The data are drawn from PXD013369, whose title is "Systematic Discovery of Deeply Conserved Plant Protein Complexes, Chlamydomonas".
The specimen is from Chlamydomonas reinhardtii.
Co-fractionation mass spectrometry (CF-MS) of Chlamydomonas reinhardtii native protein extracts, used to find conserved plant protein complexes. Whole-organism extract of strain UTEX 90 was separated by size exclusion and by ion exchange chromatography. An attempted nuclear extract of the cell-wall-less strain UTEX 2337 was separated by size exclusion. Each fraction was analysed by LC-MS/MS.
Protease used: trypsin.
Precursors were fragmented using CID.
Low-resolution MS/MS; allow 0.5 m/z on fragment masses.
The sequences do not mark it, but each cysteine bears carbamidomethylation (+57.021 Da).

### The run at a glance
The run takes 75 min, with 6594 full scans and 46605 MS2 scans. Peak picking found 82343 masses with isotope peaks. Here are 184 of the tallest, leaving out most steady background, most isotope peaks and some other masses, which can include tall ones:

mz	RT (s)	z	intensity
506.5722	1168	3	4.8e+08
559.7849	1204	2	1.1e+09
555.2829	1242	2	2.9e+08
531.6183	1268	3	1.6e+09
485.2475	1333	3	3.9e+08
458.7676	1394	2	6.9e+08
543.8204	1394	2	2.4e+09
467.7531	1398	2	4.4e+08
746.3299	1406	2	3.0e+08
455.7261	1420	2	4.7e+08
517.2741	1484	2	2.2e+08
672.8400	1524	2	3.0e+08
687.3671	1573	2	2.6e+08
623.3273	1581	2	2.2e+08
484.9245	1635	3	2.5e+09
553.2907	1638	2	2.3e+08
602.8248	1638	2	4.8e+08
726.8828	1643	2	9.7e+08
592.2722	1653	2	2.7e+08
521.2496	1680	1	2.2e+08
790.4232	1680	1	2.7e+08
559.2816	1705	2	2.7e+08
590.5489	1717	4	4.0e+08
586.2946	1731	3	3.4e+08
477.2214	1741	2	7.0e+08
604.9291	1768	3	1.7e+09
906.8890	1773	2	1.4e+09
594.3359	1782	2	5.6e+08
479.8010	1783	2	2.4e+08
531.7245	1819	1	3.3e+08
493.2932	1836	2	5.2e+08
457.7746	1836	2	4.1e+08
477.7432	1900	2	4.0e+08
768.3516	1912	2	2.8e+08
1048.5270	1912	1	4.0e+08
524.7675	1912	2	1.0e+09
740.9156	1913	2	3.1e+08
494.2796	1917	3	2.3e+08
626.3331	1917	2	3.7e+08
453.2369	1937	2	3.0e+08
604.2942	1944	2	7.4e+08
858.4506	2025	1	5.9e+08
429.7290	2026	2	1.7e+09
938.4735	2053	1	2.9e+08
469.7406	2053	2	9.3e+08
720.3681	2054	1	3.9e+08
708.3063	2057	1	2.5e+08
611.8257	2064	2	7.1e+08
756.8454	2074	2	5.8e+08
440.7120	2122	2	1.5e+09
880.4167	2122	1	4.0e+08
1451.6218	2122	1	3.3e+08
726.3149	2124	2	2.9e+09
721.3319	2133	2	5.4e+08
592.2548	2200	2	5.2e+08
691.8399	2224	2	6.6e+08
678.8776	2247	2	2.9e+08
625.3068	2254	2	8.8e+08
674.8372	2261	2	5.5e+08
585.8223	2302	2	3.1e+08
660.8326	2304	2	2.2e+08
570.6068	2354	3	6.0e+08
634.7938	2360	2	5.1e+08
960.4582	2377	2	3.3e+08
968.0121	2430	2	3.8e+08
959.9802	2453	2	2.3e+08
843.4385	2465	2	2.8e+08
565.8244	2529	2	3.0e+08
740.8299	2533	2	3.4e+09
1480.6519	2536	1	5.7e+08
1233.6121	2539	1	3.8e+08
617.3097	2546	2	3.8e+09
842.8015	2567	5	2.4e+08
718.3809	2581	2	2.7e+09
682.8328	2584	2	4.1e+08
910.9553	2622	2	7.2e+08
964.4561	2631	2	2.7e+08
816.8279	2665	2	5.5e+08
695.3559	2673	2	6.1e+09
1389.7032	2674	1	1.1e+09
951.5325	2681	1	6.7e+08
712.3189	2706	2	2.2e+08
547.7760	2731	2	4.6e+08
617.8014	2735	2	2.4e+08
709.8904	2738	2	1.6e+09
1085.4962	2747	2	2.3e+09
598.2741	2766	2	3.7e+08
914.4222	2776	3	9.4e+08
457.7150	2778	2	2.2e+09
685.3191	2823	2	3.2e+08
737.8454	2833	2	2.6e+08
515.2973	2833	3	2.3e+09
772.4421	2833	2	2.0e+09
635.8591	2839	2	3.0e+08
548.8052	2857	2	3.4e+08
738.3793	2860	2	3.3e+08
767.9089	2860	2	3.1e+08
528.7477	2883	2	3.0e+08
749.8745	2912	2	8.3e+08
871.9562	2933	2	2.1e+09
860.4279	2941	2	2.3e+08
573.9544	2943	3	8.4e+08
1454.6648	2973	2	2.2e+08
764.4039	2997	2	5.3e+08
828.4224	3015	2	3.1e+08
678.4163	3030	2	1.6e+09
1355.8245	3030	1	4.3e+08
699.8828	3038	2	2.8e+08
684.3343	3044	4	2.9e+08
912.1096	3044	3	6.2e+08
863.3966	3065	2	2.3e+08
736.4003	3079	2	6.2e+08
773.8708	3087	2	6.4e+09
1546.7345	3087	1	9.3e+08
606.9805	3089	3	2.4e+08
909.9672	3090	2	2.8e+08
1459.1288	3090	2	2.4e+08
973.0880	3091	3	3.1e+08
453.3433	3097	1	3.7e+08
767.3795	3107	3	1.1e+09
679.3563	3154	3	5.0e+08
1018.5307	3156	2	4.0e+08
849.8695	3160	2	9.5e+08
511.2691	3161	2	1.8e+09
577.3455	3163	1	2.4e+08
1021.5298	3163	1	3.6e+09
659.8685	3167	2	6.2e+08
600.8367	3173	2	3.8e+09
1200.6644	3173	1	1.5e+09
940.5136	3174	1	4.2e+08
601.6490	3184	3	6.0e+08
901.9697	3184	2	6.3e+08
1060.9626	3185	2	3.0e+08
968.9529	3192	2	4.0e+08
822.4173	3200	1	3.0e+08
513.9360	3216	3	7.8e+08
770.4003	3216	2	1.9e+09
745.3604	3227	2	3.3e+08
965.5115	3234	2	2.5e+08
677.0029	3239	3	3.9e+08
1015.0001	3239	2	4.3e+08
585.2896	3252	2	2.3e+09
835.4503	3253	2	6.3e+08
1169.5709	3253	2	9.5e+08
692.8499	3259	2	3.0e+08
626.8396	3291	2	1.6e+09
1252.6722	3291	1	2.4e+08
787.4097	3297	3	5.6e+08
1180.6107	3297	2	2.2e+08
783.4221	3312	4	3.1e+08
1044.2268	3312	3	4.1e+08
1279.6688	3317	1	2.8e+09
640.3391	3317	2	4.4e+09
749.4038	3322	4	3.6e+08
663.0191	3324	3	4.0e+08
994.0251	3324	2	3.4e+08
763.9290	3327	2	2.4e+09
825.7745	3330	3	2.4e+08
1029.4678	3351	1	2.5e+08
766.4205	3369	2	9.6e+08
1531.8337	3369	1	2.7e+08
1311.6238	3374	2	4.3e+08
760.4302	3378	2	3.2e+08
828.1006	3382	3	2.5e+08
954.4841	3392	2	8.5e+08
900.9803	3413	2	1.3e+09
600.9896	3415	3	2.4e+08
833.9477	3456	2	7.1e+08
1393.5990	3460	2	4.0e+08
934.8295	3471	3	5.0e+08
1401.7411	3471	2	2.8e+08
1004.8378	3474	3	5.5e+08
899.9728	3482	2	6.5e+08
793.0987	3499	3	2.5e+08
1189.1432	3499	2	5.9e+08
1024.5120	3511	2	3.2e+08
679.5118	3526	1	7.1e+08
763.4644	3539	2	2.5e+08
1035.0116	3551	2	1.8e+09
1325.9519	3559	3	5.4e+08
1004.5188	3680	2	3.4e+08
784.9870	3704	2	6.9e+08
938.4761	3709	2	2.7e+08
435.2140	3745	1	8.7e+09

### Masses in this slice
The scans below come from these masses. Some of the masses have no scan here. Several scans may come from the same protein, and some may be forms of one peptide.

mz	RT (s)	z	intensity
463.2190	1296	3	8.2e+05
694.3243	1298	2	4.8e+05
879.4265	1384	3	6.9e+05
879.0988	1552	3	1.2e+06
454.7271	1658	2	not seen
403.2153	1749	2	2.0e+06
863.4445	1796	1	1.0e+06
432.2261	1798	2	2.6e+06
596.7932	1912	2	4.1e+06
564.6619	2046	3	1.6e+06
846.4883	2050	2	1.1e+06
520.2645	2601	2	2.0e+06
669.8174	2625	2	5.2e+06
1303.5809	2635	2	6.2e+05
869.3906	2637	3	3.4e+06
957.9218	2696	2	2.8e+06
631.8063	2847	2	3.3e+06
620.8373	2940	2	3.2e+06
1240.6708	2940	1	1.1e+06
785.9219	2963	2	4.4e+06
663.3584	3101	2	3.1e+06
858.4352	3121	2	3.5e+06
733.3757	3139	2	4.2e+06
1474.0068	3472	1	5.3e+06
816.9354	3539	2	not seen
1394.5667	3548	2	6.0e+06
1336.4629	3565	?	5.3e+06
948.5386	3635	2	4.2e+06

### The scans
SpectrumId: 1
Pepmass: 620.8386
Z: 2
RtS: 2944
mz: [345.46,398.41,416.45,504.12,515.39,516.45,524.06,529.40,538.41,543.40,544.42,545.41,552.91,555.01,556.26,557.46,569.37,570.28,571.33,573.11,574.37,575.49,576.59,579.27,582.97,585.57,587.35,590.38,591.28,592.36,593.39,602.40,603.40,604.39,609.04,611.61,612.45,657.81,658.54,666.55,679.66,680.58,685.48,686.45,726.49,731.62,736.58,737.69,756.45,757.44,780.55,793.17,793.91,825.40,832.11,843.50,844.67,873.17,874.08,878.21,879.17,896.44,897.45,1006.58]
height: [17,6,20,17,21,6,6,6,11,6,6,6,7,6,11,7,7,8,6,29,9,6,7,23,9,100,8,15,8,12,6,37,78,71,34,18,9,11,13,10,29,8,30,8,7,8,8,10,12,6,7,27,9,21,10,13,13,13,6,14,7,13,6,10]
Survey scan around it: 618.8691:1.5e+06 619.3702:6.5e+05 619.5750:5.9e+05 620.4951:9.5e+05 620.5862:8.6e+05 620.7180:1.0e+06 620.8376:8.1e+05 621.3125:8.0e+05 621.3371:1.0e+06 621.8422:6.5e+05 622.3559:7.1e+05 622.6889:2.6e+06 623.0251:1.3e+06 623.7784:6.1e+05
Putative IDs:
  SFYSAGLVAGLR - secure
Peak labels:
* 515.39 = y5
* 685.48 = y7
* 756.45 = y8
* 843.50 = y9
* 1006.58 = y10
* 556.26 = b5
* 726.49 = b7
* 825.40 = b8
* 896.44 = b9
* 516.45 = y5 13C
* 686.45 = y7 13C
* 757.44 = y8 13C
* 897.45 = b9 13C

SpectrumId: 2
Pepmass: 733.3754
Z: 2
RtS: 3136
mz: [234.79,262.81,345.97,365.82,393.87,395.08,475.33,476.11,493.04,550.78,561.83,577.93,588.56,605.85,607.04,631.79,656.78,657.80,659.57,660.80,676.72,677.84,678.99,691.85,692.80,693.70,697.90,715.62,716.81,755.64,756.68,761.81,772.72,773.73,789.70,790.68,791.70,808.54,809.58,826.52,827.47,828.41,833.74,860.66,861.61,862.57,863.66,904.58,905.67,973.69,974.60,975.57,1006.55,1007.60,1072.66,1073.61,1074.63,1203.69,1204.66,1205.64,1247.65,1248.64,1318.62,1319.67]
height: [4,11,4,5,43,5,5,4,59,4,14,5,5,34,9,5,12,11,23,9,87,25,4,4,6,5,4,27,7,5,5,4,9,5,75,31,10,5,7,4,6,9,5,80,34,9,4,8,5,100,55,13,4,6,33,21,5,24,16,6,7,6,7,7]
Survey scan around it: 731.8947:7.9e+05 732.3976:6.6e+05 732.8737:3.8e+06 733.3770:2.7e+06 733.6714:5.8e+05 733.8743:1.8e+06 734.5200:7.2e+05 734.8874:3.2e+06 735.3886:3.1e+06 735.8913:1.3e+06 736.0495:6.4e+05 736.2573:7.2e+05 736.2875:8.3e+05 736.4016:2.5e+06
Putative IDs:
  N[Deamidated]FMVIAIDDEVAK - uncertain
  NFMVIAIDDEVAK isolated at M+1 - outside chance
Deamidation and a 13C precursor both add about 1 Da.
Peak labels (first sequence):
* 789.70 = y7
* 860.66 = y8
* 973.69 = y9
* 1072.66 = y10
* 1203.69 = y11
* 493.04 = b4
* 1319.67 = b12
* 475.33 = b4-H2O
* 790.68 = y7 13C
* 861.61 = y8 13C
* 974.60 = y9 13C
* 1073.61 = y10 13C
* 1204.66 = y11 13C

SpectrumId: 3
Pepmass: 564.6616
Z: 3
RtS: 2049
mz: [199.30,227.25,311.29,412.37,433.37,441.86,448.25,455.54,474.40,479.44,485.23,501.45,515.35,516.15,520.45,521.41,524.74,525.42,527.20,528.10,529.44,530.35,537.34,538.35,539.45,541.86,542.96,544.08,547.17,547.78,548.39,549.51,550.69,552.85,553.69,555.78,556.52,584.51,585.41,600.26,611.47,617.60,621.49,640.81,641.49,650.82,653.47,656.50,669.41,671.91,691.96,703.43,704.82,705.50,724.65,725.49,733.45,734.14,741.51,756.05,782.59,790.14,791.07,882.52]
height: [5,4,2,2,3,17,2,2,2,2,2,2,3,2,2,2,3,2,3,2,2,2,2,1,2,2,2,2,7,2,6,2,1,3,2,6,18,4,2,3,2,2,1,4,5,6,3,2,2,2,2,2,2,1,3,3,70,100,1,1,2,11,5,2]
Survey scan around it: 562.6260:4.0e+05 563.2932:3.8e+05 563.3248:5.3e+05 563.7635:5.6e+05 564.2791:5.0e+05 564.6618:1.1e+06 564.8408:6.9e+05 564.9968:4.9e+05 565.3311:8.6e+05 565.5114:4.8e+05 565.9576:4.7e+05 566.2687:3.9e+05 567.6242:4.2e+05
Putative IDs:
  IIGQLEEQGAPAKLPK - secure
Peak labels:
* 556.52 = y5
* 653.47 = y6
* 584.51 = y11^2+
* 733.45 = y14^2+
* 790.14 = y15^2+
* 199.30 = a2

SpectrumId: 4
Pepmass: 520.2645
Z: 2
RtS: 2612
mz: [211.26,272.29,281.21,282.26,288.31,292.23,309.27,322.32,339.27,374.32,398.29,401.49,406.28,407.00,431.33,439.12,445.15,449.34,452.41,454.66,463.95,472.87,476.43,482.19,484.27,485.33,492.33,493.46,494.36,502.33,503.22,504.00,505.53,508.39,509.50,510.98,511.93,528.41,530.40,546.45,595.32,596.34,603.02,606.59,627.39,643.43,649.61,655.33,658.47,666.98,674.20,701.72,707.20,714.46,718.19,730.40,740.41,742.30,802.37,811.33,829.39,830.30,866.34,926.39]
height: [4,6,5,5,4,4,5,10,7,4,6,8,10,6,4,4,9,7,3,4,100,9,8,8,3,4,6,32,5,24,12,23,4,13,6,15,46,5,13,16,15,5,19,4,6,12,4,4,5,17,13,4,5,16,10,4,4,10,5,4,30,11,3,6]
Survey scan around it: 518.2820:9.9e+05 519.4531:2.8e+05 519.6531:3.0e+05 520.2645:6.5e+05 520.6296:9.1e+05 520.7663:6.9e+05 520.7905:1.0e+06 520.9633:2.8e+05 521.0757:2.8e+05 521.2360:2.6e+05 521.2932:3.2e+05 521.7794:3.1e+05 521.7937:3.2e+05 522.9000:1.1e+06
Putative IDs:
  LPSFSGEFR - secure
Peak labels:
* 322.32 = y2
* 508.39 = y4
* 595.32 = y5
* 742.30 = y6
* 829.39 = y7
* 926.39 = y8
* 463.95 = y8^2+
* 211.26 = b2
* 445.15 = b4
* 718.19 = b7
* 811.33 = y7-H2O
* 406.28 = y7-H2O^2+
* 509.50 = y4 13C
* 596.34 = y5 13C
* 830.30 = y7 13C

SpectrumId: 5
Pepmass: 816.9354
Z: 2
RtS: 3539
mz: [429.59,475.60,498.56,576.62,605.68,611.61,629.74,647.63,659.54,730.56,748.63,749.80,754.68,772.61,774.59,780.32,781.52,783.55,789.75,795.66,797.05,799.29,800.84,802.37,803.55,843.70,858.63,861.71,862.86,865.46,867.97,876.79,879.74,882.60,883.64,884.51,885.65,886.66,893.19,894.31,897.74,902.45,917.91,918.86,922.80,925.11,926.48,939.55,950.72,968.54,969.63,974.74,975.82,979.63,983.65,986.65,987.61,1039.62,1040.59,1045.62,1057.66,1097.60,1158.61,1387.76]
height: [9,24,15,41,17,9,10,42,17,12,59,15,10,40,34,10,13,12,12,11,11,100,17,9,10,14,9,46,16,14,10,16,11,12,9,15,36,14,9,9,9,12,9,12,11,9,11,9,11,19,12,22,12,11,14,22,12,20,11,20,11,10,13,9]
Putative IDs:
  LDDLMALLTATTQAR - secure
Peak labels:
* 475.60 = y4
* 576.62 = y5
* 647.63 = y6
* 748.63 = y7
* 861.71 = y8
* 974.74 = y9
* 659.54 = b6
* 772.61 = b7
* 885.65 = b8
* 986.65 = b9
* 730.56 = y7-H2O
* 843.70 = y8-H2O
* 754.68 = b7-H2O
* 749.80 = y7 13C
* 862.86 = y8 13C
* 886.66 = b8 13C
* 975.82 = y9 13C
* 987.61 = b9 13C

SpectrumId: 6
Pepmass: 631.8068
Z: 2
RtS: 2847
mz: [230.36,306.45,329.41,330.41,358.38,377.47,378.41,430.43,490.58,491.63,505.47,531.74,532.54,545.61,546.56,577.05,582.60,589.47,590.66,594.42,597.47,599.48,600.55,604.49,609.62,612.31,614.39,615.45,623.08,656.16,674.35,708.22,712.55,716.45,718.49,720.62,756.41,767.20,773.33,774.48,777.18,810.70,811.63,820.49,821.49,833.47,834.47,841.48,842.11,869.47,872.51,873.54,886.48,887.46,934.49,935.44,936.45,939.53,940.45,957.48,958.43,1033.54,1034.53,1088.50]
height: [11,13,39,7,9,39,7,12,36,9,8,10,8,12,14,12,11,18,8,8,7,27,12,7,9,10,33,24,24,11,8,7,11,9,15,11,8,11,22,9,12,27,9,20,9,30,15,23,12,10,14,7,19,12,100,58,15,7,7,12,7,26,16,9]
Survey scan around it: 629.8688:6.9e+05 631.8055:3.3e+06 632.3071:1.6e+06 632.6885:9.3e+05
Putative IDs:
  NDVTDEVLAMR - secure
Peak labels:
* 306.45 = y2
* 377.47 = y3
* 490.58 = y4
* 589.47 = y5
* 718.49 = y6
* 833.47 = y7
* 934.49 = y8
* 1033.54 = y9
* 230.36 = b2
* 329.41 = b3
* 430.43 = b4
* 674.35 = b6
* 773.33 = b7
* 886.48 = b8
* 957.48 = b9
* 1088.50 = b10
* 756.41 = b7-NH3
* 869.47 = b8-NH3
* 939.53 = b9-H2O
* 940.45 = b9-NH3
* 623.08 = prec-H2O^2+
* 378.41 = y3 13C
* 491.63 = y4 13C
* 590.66 = y5 13C
* 774.48 = b7 13C
* 834.47 = y7 13C
* 887.46 = b8 13C
* 935.44 = y8 13C
* 958.43 = b9 13C
* 1034.53 = y9 13C

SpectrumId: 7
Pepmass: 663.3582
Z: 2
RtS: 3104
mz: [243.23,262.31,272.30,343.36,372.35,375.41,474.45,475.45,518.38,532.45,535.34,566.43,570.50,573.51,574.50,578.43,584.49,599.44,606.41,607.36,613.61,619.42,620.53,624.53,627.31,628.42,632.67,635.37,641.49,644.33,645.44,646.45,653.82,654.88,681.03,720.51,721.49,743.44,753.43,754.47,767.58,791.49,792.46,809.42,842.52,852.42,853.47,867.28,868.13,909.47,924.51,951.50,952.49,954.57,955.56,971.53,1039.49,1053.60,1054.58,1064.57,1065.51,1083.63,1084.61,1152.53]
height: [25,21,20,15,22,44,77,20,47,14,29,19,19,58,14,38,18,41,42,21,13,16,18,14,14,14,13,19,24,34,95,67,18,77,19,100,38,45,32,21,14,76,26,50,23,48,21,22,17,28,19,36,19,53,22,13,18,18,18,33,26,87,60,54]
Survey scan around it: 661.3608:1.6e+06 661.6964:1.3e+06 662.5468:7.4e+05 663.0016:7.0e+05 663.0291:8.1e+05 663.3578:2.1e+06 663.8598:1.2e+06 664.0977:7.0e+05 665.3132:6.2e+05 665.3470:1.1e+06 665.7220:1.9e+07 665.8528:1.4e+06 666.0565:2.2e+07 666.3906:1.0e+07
Putative IDs:
  LEEYAFVVLSR - secure
Peak labels:
* 262.31 = y2
* 375.41 = y3
* 474.45 = y4
* 573.51 = y5
* 720.51 = y6
* 791.49 = y7
* 954.57 = y8
* 1083.63 = y9
* 243.23 = b2
* 372.35 = b3
* 535.34 = b4
* 606.41 = b5
* 753.43 = b6
* 852.42 = b7
* 951.50 = b8
* 1064.57 = b9
* 475.45 = y4 13C
* 574.50 = y5 13C
* 607.36 = b5 13C
* 721.49 = y6 13C
* 792.46 = y7 13C
* 853.47 = b7 13C
* 952.49 = b8 13C
* 955.56 = y8 13C
* 1065.51 = b9 13C
* 1084.61 = y9 13C

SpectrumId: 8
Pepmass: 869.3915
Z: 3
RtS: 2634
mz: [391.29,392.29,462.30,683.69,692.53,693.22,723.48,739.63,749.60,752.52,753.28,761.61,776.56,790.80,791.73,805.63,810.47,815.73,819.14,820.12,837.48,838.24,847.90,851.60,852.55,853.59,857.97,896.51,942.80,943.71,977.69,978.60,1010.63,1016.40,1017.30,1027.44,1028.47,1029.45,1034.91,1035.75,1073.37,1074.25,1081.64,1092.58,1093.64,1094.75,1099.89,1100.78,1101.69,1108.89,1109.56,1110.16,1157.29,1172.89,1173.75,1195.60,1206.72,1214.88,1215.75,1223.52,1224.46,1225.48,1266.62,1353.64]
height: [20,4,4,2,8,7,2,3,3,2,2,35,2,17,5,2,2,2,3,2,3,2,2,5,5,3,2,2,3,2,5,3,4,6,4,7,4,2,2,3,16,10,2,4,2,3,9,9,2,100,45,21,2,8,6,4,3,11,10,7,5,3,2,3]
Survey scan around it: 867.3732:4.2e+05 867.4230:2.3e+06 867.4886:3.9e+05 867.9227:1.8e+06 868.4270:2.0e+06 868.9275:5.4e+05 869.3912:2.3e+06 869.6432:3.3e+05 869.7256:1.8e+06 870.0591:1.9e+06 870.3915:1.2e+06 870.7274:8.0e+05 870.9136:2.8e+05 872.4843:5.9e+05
Putative IDs:
  YVEGDKTALDKYPVGSCFNAPDC - secure
Peak labels:
* 391.29 = y3
* 462.30 = y4
* 723.48 = y6
* 1027.44 = y9
* 1223.52 = y11
* 1172.89 = y21^2+
* 977.69 = b9
* 1092.58 = b10
* 790.80 = b14^2+
* 819.14 = b15^2+
* 942.80 = b17^2+
* 1016.40 = b18^2+
* 1073.37 = b19^2+
* 1108.89 = b20^2+
* 1214.88 = b22^2+
* 1109.56 = y10-NH3
* 692.53 = b6 or b12^2+
* 1099.89 = b20-H2O^2+ or y20-NH3^2+
* 978.60 = b9 13C
* 1028.47 = y9 13C
* 1093.64 = b10 13C
* 1224.46 = y11 13C

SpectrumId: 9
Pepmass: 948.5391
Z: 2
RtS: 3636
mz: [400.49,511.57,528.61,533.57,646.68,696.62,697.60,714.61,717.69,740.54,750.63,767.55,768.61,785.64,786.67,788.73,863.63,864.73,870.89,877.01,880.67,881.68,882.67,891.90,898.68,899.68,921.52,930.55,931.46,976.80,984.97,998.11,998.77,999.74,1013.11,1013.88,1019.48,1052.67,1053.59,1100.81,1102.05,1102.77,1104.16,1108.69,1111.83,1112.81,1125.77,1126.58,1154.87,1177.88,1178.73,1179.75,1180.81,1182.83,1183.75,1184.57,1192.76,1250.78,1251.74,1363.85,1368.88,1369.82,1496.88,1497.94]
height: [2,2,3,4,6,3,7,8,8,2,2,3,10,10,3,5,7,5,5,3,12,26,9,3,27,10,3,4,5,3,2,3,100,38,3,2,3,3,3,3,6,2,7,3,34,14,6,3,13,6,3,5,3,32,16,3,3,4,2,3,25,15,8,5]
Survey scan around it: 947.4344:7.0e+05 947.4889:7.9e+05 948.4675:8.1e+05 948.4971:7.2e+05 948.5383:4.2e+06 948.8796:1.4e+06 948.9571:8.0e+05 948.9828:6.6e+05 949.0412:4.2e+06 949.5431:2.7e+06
Putative IDs:
  ATNLQWALPLAALTSGLR - secure
Peak labels:
* 533.57 = y5
* 646.68 = y6
* 717.69 = y7
* 788.73 = y8
* 998.77 = y10
* 1111.83 = y11
* 1182.83 = y12
* 1368.88 = y13
* 1496.88 = y14
* 400.49 = b4
* 528.61 = b5
* 714.61 = b6
* 785.64 = b7
* 898.68 = b8
* 1108.69 = b10
* 1179.75 = b11
* 1250.78 = b12
* 1363.85 = b13
* 511.57 = b5-NH3
* 696.62 = b6-H2O
* 697.60 = b6-NH3
* 767.55 = b7-H2O
* 768.61 = b7-NH3
* 880.67 = b8-H2O
* 881.68 = b8-NH3
* 786.67 = b7 13C
* 882.67 = b8-NH3 13C
* 899.68 = b8 13C
* 999.74 = y10 13C
* 1112.81 = y11 13C
* 1180.81 = b11 13C
* 1183.75 = y12 13C
* 1251.74 = b12 13C
* 1369.82 = y13 13C
* 1497.94 = y14 13C

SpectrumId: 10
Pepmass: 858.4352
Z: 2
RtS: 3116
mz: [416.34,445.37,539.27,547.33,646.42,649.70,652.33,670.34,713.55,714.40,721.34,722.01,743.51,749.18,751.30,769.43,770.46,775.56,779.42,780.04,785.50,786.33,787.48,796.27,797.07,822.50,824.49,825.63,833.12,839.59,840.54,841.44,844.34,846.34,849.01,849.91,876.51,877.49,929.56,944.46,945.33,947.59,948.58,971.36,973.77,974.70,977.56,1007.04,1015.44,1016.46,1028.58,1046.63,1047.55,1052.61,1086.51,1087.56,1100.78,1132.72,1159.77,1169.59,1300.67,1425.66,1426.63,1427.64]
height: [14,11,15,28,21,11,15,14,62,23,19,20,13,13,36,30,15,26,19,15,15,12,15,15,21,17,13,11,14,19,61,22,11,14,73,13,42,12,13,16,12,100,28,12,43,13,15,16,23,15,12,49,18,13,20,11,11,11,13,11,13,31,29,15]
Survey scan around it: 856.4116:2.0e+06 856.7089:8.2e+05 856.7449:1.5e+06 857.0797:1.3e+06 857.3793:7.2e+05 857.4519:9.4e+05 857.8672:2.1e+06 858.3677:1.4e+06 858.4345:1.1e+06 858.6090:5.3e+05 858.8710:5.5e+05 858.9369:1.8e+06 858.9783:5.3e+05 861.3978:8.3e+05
Putative IDs:
  SAGPEDLVATEVMLQR - secure
Peak labels:
* 416.34 = y3
* 547.33 = y4
* 646.42 = y5
* 775.56 = y6
* 876.51 = y7
* 947.59 = y8
* 1046.63 = y9
* 1159.77 = y10
* 779.42 = y14^2+
* 670.34 = b7
* 769.43 = b8
* 840.54 = b9
* 1169.59 = b12
* 1300.67 = b13
* 929.56 = y8-H2O
* 1028.58 = y9-H2O
* 539.27 = b6-H2O
* 652.33 = b7-H2O
* 822.50 = b9-H2O
* 1052.61 = b11-H2O
* 751.30 = y13^2+ or b8-H2O
* 849.01 = prec-H2O^2+
* 770.46 = b8 13C
* 841.44 = b9 13C
* 877.49 = y7 13C
* 948.58 = y8 13C
* 1047.55 = y9 13C

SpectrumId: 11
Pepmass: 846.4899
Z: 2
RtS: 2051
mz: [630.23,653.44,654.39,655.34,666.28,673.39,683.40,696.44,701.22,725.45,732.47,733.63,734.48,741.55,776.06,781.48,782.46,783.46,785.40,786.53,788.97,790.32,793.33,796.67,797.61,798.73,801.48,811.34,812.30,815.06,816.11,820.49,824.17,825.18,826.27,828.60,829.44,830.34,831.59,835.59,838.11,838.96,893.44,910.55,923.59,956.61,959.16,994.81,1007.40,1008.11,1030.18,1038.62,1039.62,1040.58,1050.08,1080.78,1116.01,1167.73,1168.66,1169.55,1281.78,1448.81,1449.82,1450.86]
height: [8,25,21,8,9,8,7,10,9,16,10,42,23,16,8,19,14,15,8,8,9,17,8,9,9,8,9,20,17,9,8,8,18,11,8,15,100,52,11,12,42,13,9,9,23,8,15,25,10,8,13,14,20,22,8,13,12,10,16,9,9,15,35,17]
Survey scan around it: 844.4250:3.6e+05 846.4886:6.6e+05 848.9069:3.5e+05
Putative IDs:
  IIGQLEEQGAPAKLPK - secure
Peak labels:
* 653.44 = y6
* 781.48 = y8
* 1038.62 = y10
* 1167.73 = y11
* 733.63 = y14^2+
* 654.39 = b6
* 783.46 = b7
* 1039.62 = b10
* 1448.81 = b14
* 893.44 = b8-H2O
* 655.34 = b6 13C

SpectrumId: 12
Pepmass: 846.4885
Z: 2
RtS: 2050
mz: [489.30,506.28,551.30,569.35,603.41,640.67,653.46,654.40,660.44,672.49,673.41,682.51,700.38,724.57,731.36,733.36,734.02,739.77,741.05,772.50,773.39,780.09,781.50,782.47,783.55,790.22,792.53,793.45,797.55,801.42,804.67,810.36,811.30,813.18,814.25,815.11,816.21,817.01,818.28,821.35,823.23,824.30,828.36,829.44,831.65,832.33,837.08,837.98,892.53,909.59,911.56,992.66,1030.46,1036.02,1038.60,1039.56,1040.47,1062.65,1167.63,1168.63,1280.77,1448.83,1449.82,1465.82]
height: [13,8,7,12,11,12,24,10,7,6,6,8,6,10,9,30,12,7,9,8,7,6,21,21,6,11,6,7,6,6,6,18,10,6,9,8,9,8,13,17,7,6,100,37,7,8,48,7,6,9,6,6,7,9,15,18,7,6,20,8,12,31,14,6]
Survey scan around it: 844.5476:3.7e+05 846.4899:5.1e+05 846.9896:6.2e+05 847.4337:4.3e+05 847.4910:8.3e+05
The same neutral mass as scan 3, in a different charge state and at about the same time. Recurring here: that scan's y6, y14^2+ and y15^2+.
Putative IDs:
  IIGQLEEQGAPAKLPK - secure
Peak labels:
* 653.46 = y6
* 724.57 = y7
* 781.50 = y8
* 909.59 = y9
* 1038.60 = y10
* 1167.63 = y11
* 1280.77 = y12
* 1465.82 = y14
* 733.36 = y14^2+
* 790.22 = y15^2+
* 654.40 = b6
* 911.56 = b8
* 1039.56 = b10
* 1448.83 = b14
* 892.53 = y9-NH3
* 837.08 = prec-H2O^2+
* 1040.47 = b10 13C
* 1168.63 = y11 13C
* 1449.82 = b14 13C

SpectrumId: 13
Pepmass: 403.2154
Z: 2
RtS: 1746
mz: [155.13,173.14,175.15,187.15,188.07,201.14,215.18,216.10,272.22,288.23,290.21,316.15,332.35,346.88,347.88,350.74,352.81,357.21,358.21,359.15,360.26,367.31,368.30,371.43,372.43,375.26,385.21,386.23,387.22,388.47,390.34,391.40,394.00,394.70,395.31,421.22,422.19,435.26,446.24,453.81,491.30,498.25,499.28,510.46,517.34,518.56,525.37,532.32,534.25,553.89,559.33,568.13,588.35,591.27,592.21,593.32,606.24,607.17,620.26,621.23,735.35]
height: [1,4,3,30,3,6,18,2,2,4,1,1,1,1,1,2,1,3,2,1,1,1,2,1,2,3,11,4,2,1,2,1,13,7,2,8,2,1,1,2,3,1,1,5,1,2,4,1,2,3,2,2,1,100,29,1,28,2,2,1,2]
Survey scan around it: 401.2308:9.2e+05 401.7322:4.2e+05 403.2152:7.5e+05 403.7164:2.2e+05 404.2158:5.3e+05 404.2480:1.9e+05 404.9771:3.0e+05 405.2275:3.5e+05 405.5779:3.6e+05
Putative IDs:
  TIGLMDR - secure
Peak labels:
* 175.15 = y1
* 421.22 = y3
* 534.25 = y4
* 591.27 = y5
* 215.18 = b2
* 272.22 = b3
* 385.21 = b4
* 187.15 = a2
* 394.00 = prec-H2O^2+
* 422.19 = y3 13C
* 592.21 = y5 13C

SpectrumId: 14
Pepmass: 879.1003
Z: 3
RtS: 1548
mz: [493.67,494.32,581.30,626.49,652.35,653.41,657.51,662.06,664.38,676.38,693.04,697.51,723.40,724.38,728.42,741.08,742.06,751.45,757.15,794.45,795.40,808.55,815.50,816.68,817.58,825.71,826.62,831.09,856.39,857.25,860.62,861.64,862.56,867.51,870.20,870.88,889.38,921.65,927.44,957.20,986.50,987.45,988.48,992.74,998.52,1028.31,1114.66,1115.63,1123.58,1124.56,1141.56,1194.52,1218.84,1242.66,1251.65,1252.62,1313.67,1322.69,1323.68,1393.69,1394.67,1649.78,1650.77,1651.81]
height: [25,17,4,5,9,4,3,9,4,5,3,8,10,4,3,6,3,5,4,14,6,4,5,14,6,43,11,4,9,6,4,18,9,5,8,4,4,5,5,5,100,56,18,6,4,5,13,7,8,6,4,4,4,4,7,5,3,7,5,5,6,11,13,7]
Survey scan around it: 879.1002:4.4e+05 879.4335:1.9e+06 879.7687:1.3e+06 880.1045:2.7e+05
Putative IDs:
  QAPAAAAAAASNGAGAAAQQPPQQQSSSK - secure
Peak labels:
* 664.38 = y6
* 889.38 = y8
* 986.50 = y9
* 493.67 = y9^2+
* 1242.66 = y11
* 1313.67 = y12
* 657.51 = y12^2+
* 693.04 = y13^2+
* 728.42 = y14^2+
* 757.15 = y15^2+
* 921.65 = y19^2+
* 957.20 = y20^2+
* 992.74 = y21^2+
* 1218.84 = y27^2+
* 581.30 = b7
* 652.35 = b8
* 723.40 = b9
* 794.45 = b10
* 1123.58 = b14
* 1251.65 = b16
* 626.49 = b16^2+
* 1322.69 = b17
* 662.06 = b17^2+
* 1393.69 = b18
* 697.51 = b18^2+
* 1649.78 = b20
* 825.71 = b20^2+
* 816.68 = b20-H2O^2+
* 1114.66 = y10 or b25^2+
* 653.41 = b8 13C
* 724.38 = b9 13C
* 795.40 = b10 13C
* 987.45 = y9 13C
* 1124.56 = b14 13C
* 1252.62 = b16 13C
* 1323.68 = b17 13C
* 1394.67 = b18 13C
* 1650.77 = b20 13C

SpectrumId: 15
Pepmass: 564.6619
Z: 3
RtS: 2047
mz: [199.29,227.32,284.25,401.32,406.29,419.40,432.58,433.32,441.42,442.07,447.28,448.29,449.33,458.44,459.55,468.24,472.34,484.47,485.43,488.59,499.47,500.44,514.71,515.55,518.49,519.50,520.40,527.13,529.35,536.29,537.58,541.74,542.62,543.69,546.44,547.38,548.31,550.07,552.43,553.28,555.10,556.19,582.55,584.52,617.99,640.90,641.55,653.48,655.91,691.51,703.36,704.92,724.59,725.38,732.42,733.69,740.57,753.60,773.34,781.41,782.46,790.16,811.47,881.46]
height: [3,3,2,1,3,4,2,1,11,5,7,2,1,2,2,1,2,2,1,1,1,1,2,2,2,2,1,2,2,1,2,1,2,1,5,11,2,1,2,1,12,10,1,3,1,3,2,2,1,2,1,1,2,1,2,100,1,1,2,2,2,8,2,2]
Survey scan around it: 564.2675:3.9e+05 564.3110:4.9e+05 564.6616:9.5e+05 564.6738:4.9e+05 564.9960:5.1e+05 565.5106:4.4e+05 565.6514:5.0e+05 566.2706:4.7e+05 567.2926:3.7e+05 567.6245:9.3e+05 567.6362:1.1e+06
Same precursor as scan 3 and at about the same time. The peaks in common include that scan's y11^2+, y14^2+ and y15^2+.
Putative IDs:
  IIGQLEEQGAPAKLPK - secure
Peak labels:
* 584.52 = y11^2+
* 640.90 = y12^2+
* 733.69 = y14^2+
* 790.16 = y15^2+
* 284.25 = b3
* 199.29 = a2

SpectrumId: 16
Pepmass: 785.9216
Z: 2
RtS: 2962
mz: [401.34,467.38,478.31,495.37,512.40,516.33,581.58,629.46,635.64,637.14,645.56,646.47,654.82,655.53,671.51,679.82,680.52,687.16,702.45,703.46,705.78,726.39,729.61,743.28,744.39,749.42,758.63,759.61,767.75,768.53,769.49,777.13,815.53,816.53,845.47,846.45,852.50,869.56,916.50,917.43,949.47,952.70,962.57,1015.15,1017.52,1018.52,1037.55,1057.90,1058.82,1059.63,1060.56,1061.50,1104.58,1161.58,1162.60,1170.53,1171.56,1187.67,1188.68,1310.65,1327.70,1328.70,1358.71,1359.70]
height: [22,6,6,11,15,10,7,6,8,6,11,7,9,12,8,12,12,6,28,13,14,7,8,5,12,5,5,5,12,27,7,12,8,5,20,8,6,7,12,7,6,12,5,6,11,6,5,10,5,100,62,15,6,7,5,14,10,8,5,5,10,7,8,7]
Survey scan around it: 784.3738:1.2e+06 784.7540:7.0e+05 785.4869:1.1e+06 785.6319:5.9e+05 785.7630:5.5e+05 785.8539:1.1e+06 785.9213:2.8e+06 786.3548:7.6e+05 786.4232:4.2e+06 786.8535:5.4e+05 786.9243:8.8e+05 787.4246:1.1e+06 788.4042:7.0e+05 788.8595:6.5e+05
Putative IDs:
  LVGNQPFLGSWQPK - secure
Peak labels:
* 645.56 = y5
* 702.45 = y6
* 815.53 = y7
* 962.57 = y8
* 1059.63 = y9
* 1187.67 = y10
* 1358.71 = y12
* 729.61 = y13^2+
* 512.40 = b5
* 869.56 = b8
* 1327.70 = b12
* 495.37 = b5-NH3
* 852.50 = b8-NH3
* 1310.65 = b12-NH3
* 777.13 = prec-H2O^2+
* 703.46 = y6 13C
* 816.53 = y7 13C
* 1060.56 = y9 13C
* 1188.68 = y10 13C
* 1328.70 = b12 13C
* 1359.70 = y12 13C

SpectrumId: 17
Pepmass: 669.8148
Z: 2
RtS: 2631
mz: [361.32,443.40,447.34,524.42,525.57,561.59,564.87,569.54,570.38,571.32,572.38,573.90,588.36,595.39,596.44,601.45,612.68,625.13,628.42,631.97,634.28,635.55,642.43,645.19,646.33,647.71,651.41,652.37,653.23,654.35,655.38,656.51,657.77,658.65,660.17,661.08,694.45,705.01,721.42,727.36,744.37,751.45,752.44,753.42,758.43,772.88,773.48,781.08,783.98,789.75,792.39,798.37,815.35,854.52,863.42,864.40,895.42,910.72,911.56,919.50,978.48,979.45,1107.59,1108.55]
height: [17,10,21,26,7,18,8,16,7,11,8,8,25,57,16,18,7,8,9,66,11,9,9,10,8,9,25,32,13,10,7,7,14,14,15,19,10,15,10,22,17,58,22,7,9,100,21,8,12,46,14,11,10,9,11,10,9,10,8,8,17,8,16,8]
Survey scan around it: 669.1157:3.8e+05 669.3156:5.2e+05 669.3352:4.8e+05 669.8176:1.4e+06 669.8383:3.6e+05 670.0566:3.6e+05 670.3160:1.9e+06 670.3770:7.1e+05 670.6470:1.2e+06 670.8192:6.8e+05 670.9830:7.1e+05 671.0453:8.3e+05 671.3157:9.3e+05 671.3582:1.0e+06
Putative IDs:
  ACENLGVAYWR - secure
Peak labels:
* 524.42 = y3
* 595.39 = y4
* 694.45 = y5
* 751.45 = y6
* 1107.59 = y9
* 588.36 = b5
* 744.37 = b7
* 815.35 = b8
* 978.48 = b9
* 571.32 = b5-NH3
* 727.36 = b7-NH3
* 798.37 = b8-NH3
* 361.32 = y2 or b3
* 661.08 = prec-H2O^2+
* 525.57 = y3 13C
* 596.44 = y4 13C
* 752.44 = y6 13C
* 979.45 = b9 13C
* 1108.55 = y9 13C

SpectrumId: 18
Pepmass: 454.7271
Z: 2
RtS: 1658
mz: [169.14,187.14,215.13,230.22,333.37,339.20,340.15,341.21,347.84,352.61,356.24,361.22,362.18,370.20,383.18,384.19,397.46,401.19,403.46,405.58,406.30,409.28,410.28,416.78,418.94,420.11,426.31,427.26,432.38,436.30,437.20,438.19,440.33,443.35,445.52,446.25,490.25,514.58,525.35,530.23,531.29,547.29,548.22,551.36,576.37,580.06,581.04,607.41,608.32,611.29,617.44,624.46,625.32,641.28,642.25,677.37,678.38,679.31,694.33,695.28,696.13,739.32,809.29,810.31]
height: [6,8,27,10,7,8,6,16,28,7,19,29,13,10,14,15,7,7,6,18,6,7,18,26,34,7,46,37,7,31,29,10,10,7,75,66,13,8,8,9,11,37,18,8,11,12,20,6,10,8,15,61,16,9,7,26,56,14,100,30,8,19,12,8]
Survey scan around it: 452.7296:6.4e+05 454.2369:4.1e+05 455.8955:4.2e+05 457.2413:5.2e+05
Putative IDs:
  VDFGESVR - secure
Peak labels:
* 361.22 = y3
* 490.25 = y4
* 547.29 = y5
* 694.33 = y6
* 347.84 = y6^2+
* 809.29 = y7
* 215.13 = b2
* 362.18 = b3
* 677.37 = y6-NH3
* 401.19 = b4-H2O
* 187.14 = a2
* 530.23 = b5-H2O or y5-NH3
* 445.52 = prec-H2O^2+
* 695.28 = y6 13C
* 810.31 = y7 13C

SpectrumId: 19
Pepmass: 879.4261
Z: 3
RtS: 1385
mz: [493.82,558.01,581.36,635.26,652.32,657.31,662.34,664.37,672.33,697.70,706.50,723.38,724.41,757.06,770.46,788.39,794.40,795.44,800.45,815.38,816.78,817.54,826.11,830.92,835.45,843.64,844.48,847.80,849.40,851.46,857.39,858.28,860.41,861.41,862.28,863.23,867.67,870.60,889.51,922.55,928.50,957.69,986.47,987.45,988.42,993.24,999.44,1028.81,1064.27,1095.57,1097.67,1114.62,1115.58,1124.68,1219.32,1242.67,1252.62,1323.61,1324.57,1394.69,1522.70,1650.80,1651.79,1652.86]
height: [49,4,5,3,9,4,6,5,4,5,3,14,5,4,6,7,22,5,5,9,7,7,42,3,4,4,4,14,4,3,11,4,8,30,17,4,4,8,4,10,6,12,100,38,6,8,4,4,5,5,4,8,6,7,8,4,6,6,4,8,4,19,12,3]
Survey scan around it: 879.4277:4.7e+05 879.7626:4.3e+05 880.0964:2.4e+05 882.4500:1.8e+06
Against scan 14, the neutral mass is about 0.98 Da heavier. Shared peaks include scan 14's y9, y9^2+, y11, y12^2+, y15^2+, y20^2+, y21^2+ and y27^2+.
Putative IDs:
  QAPAAAAAAASN[Deamidated]GAGAAAQQPPQQQSSSK - probable
Peak labels:
* 664.37 = y6
* 889.51 = y8
* 986.47 = y9
* 493.82 = y9^2+
* 1114.62 = y10
* 1242.67 = y11
* 657.31 = y12^2+
* 757.06 = y15^2+
* 957.69 = y20^2+
* 993.24 = y21^2+
* 1219.32 = y27^2+
* 581.36 = b7
* 652.32 = b8
* 723.38 = b9
* 794.40 = b10
* 1124.68 = b14
* 1252.62 = b16
* 1323.61 = b17
* 662.34 = b17^2+
* 1394.69 = b18
* 1522.70 = b19
* 1650.80 = b20
* 826.11 = b20^2+
* 635.26 = b8-NH3
* 724.41 = b9 13C
* 795.44 = b10 13C
* 987.45 = y9 13C
* 1115.58 = y10 13C
* 1324.57 = b17 13C
* 1651.79 = b20 13C

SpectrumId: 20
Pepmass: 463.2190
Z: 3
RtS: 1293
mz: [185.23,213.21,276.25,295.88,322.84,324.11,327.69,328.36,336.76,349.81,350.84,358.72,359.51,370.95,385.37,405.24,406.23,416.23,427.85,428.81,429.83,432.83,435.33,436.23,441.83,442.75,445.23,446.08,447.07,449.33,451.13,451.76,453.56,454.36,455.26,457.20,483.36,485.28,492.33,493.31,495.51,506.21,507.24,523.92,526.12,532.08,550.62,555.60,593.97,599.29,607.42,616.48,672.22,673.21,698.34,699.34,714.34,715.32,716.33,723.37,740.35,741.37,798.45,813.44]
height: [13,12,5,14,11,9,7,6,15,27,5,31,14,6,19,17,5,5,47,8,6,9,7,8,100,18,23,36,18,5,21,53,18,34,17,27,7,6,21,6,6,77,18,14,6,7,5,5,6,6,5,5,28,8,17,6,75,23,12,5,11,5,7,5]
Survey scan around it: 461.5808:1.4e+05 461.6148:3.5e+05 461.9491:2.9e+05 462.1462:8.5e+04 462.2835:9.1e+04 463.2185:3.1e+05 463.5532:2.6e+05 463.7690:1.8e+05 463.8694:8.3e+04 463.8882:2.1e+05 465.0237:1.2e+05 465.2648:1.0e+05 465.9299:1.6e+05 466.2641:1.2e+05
Putative IDs:
  WHSTCPLTETR - secure
Peak labels:
* 276.25 = y2
* 405.24 = y3
* 506.21 = y4
* 358.72 = y6^2+
* 324.11 = b2
* 672.22 = b5
* 336.76 = b5^2+
* 385.37 = b6^2+
* 441.83 = b7^2+
* 492.33 = b8^2+
* 607.42 = b10^2+
* 432.83 = b7-H2O^2+
* 457.20 = prec-H2O^3+
* 406.23 = y3 13C
* 507.24 = y4 13C
* 673.21 = b5 13C

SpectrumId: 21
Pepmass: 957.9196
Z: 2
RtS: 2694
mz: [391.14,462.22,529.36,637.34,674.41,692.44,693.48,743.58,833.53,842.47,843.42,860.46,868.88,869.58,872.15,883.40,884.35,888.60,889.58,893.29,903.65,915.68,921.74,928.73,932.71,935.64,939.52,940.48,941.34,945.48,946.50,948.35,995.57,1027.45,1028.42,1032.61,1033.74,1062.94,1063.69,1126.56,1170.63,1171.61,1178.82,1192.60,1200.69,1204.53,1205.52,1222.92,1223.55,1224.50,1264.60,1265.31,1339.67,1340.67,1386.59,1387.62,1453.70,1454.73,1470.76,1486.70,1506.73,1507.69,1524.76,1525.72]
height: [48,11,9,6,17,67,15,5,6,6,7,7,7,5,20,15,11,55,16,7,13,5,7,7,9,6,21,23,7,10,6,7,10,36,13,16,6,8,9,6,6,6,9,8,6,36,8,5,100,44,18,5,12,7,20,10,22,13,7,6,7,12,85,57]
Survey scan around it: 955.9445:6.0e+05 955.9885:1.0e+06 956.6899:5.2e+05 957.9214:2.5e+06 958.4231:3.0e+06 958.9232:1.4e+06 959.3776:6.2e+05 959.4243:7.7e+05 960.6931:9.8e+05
Compared with scan 8, this peptide measures about 691.33 Da lighter. Recurring here: that scan's y3, y4, y9 and y11.
Putative IDs:
  TALDKYPVGSCFNAPDC - secure
Peak labels:
* 391.14 = y3
* 462.22 = y4
* 883.40 = y7
* 1027.45 = y9
* 1126.56 = y10
* 1223.55 = y11
* 1386.59 = y12
* 872.15 = y15^2+
* 529.36 = b5
* 692.44 = b6
* 888.60 = b8
* 945.48 = b9
* 1032.61 = b10
* 1192.60 = b11
* 1339.67 = b12
* 1453.70 = b13
* 1524.76 = b14
* 674.41 = b6-H2O
* 1506.73 = b14-H2O
* 1507.69 = b14-NH3
* 693.48 = b6 13C
* 884.35 = y7 13C
* 889.58 = b8 13C
* 946.50 = b9 13C
* 1028.42 = y9 13C
* 1033.74 = b10 13C
* 1224.50 = y11 13C
* 1340.67 = b12 13C
* 1387.62 = y12 13C
* 1454.73 = b13 13C
* 1525.72 = b14 13C

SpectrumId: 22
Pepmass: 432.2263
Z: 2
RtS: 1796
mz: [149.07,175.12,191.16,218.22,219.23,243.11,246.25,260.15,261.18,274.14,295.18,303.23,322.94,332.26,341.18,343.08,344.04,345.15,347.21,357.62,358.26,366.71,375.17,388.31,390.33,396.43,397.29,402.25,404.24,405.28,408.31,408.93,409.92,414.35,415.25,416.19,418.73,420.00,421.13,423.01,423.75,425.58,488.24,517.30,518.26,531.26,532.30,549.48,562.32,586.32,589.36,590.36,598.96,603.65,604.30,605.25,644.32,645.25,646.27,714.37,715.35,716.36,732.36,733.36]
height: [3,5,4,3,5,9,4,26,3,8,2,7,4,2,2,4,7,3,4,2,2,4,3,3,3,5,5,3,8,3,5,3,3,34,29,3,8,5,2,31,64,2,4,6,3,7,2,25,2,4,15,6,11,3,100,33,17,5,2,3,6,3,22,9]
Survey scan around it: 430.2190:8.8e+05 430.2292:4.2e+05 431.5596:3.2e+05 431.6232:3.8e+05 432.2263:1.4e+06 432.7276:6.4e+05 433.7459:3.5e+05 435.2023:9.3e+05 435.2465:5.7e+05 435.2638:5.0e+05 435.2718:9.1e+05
Putative IDs:
  MQSIWAK - secure
Peak labels:
* 218.22 = y2
* 404.24 = y3
* 517.30 = y4
* 604.30 = y5
* 732.36 = y6
* 260.15 = b2
* 347.21 = b3
* 586.32 = y5-H2O
* 714.37 = y6-H2O
* 715.35 = y6-NH3
* 243.11 = b2-NH3
* 423.01 = prec-H2O^2+
* 405.28 = y3 13C
* 605.25 = y5 13C
* 716.36 = y6-NH3 13C
* 733.36 = y6 13C

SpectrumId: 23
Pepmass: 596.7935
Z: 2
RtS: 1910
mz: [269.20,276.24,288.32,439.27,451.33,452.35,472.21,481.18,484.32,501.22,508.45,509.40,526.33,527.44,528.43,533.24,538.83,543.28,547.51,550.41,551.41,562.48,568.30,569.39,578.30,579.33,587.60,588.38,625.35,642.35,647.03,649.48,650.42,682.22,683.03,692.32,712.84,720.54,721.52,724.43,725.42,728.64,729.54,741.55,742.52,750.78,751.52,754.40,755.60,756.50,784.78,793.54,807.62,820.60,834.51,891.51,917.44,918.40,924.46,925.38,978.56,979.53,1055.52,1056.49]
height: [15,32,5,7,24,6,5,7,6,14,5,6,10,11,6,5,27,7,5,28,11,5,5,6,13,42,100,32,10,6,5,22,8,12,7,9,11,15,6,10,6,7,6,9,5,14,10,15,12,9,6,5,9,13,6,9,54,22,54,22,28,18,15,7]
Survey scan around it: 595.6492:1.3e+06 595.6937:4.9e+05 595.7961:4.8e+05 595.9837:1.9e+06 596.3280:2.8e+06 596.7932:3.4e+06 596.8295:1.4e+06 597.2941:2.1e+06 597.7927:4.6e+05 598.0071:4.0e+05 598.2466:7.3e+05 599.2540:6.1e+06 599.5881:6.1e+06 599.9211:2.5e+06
Putative IDs:
  HMGLSLYDTR - secure
Peak labels:
* 276.24 = y2
* 754.40 = y6
* 924.46 = y8
* 1055.52 = y9
* 269.20 = b2
* 439.27 = b4
* 526.33 = b5
* 917.44 = b8
* 587.60 = prec-H2O^2+
* 918.40 = b8 13C
* 925.38 = y8 13C
* 1056.49 = y9 13C

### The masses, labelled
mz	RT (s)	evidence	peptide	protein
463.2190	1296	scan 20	WHSTCPLTETR	CBM20 domain-containing protein (A0A2K3CQ83)
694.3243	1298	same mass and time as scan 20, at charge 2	WHSTCPLTETR	CBM20 domain-containing protein (A0A2K3CQ83)
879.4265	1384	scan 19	QAPAAAAAAASN[Deamidated]GAGAAAQQPPQQQSSSK	CBM20 domain-containing protein (A0A2K3CQ83)
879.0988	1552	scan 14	QAPAAAAAAASNGAGAAAQQPPQQQSSSK	CBM20 domain-containing protein (A0A2K3CQ83)
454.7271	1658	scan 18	VDFGESVR	CBM20 domain-containing protein (A0A2K3CQ83)
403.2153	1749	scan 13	TIGLMDR	Nucleotide-diphospho-sugar transferase domain-containing protein (A8I3B1)
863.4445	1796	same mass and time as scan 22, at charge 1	MQSIWAK	Nucleotide-diphospho-sugar transferase domain-containing protein (A8I3B1)
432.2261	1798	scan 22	MQSIWAK	Nucleotide-diphospho-sugar transferase domain-containing protein (A8I3B1)
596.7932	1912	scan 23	HMGLSLYDTR	CBM20 domain-containing protein (A0A2K3CQ83)
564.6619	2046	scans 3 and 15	IIGQLEEQGAPAKLPK	CBM20 domain-containing protein (A0A2K3CQ83)
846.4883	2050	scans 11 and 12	IIGQLEEQGAPAKLPK	CBM20 domain-containing protein (A0A2K3CQ83)
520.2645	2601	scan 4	LPSFSGEFR	CBM20 domain-containing protein (A0A2K3CQ83)
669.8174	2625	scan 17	ACENLGVAYWR	Nucleotide-diphospho-sugar transferase domain-containing protein (A8I3B1)
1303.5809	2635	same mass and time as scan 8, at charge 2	YVEGDKTALDKYPVGSCFNAPDC	Nucleotide-diphospho-sugar transferase domain-containing protein (A8I3B1)
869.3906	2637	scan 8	YVEGDKTALDKYPVGSCFNAPDC	Nucleotide-diphospho-sugar transferase domain-containing protein (A8I3B1)
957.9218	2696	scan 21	TALDKYPVGSCFNAPDC	Nucleotide-diphospho-sugar transferase domain-containing protein (A8I3B1)
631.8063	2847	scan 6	NDVTDEVLAMR	CBM20 domain-containing protein (A0A2K3CQ83)
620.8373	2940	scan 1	SFYSAGLVAGLR	CBM20 domain-containing protein (A0A2K3CQ83)
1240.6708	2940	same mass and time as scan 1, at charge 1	SFYSAGLVAGLR	CBM20 domain-containing protein (A0A2K3CQ83)
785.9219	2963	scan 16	LVGNQPFLGSWQPK	CBM20 domain-containing protein (A0A2K3CQ83)
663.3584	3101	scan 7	LEEYAFVVLSR	CBM20 domain-containing protein (A0A2K3CQ83)
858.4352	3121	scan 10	SAGPEDLVATEVMLQR	CBM20 domain-containing protein (A0A2K3CQ83)
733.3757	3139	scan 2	N[Deamidated]FMVIAIDDEVAK (uncertain)	Nucleotide-diphospho-sugar transferase domain-containing protein (A8I3B1)
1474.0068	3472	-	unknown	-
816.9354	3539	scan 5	LDDLMALLTATTQAR	CBM20 domain-containing protein (A0A2K3CQ83)
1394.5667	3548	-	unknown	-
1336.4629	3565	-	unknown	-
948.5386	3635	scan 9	ATNLQWALPLAALTSGLR	CBM20 domain-containing protein (A0A2K3CQ83)

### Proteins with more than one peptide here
- Scans 1, 3, 4, 5, 6, 7, 9, 10, 11, 12, 14, 15, 16, 18, 19, 20 and 23: 13 peptides of CBM20 domain-containing protein (CHLRE_17g719900v5, A0A2K3CQ83). These scans cover residues 53-74, 156-184, 368-376, 412-427, 505-542, 552-606 and 618-628 of its 1244 residues.
- Scans 2, 8, 13, 17, 21 and 22: 6 peptides of Nucleotide-diphospho-sugar transferase domain-containing protein (CHLRE_02g111000v5, A8I3B1). These scans cover residues 78-101, 209-215 and 294-323 of its 323 residues.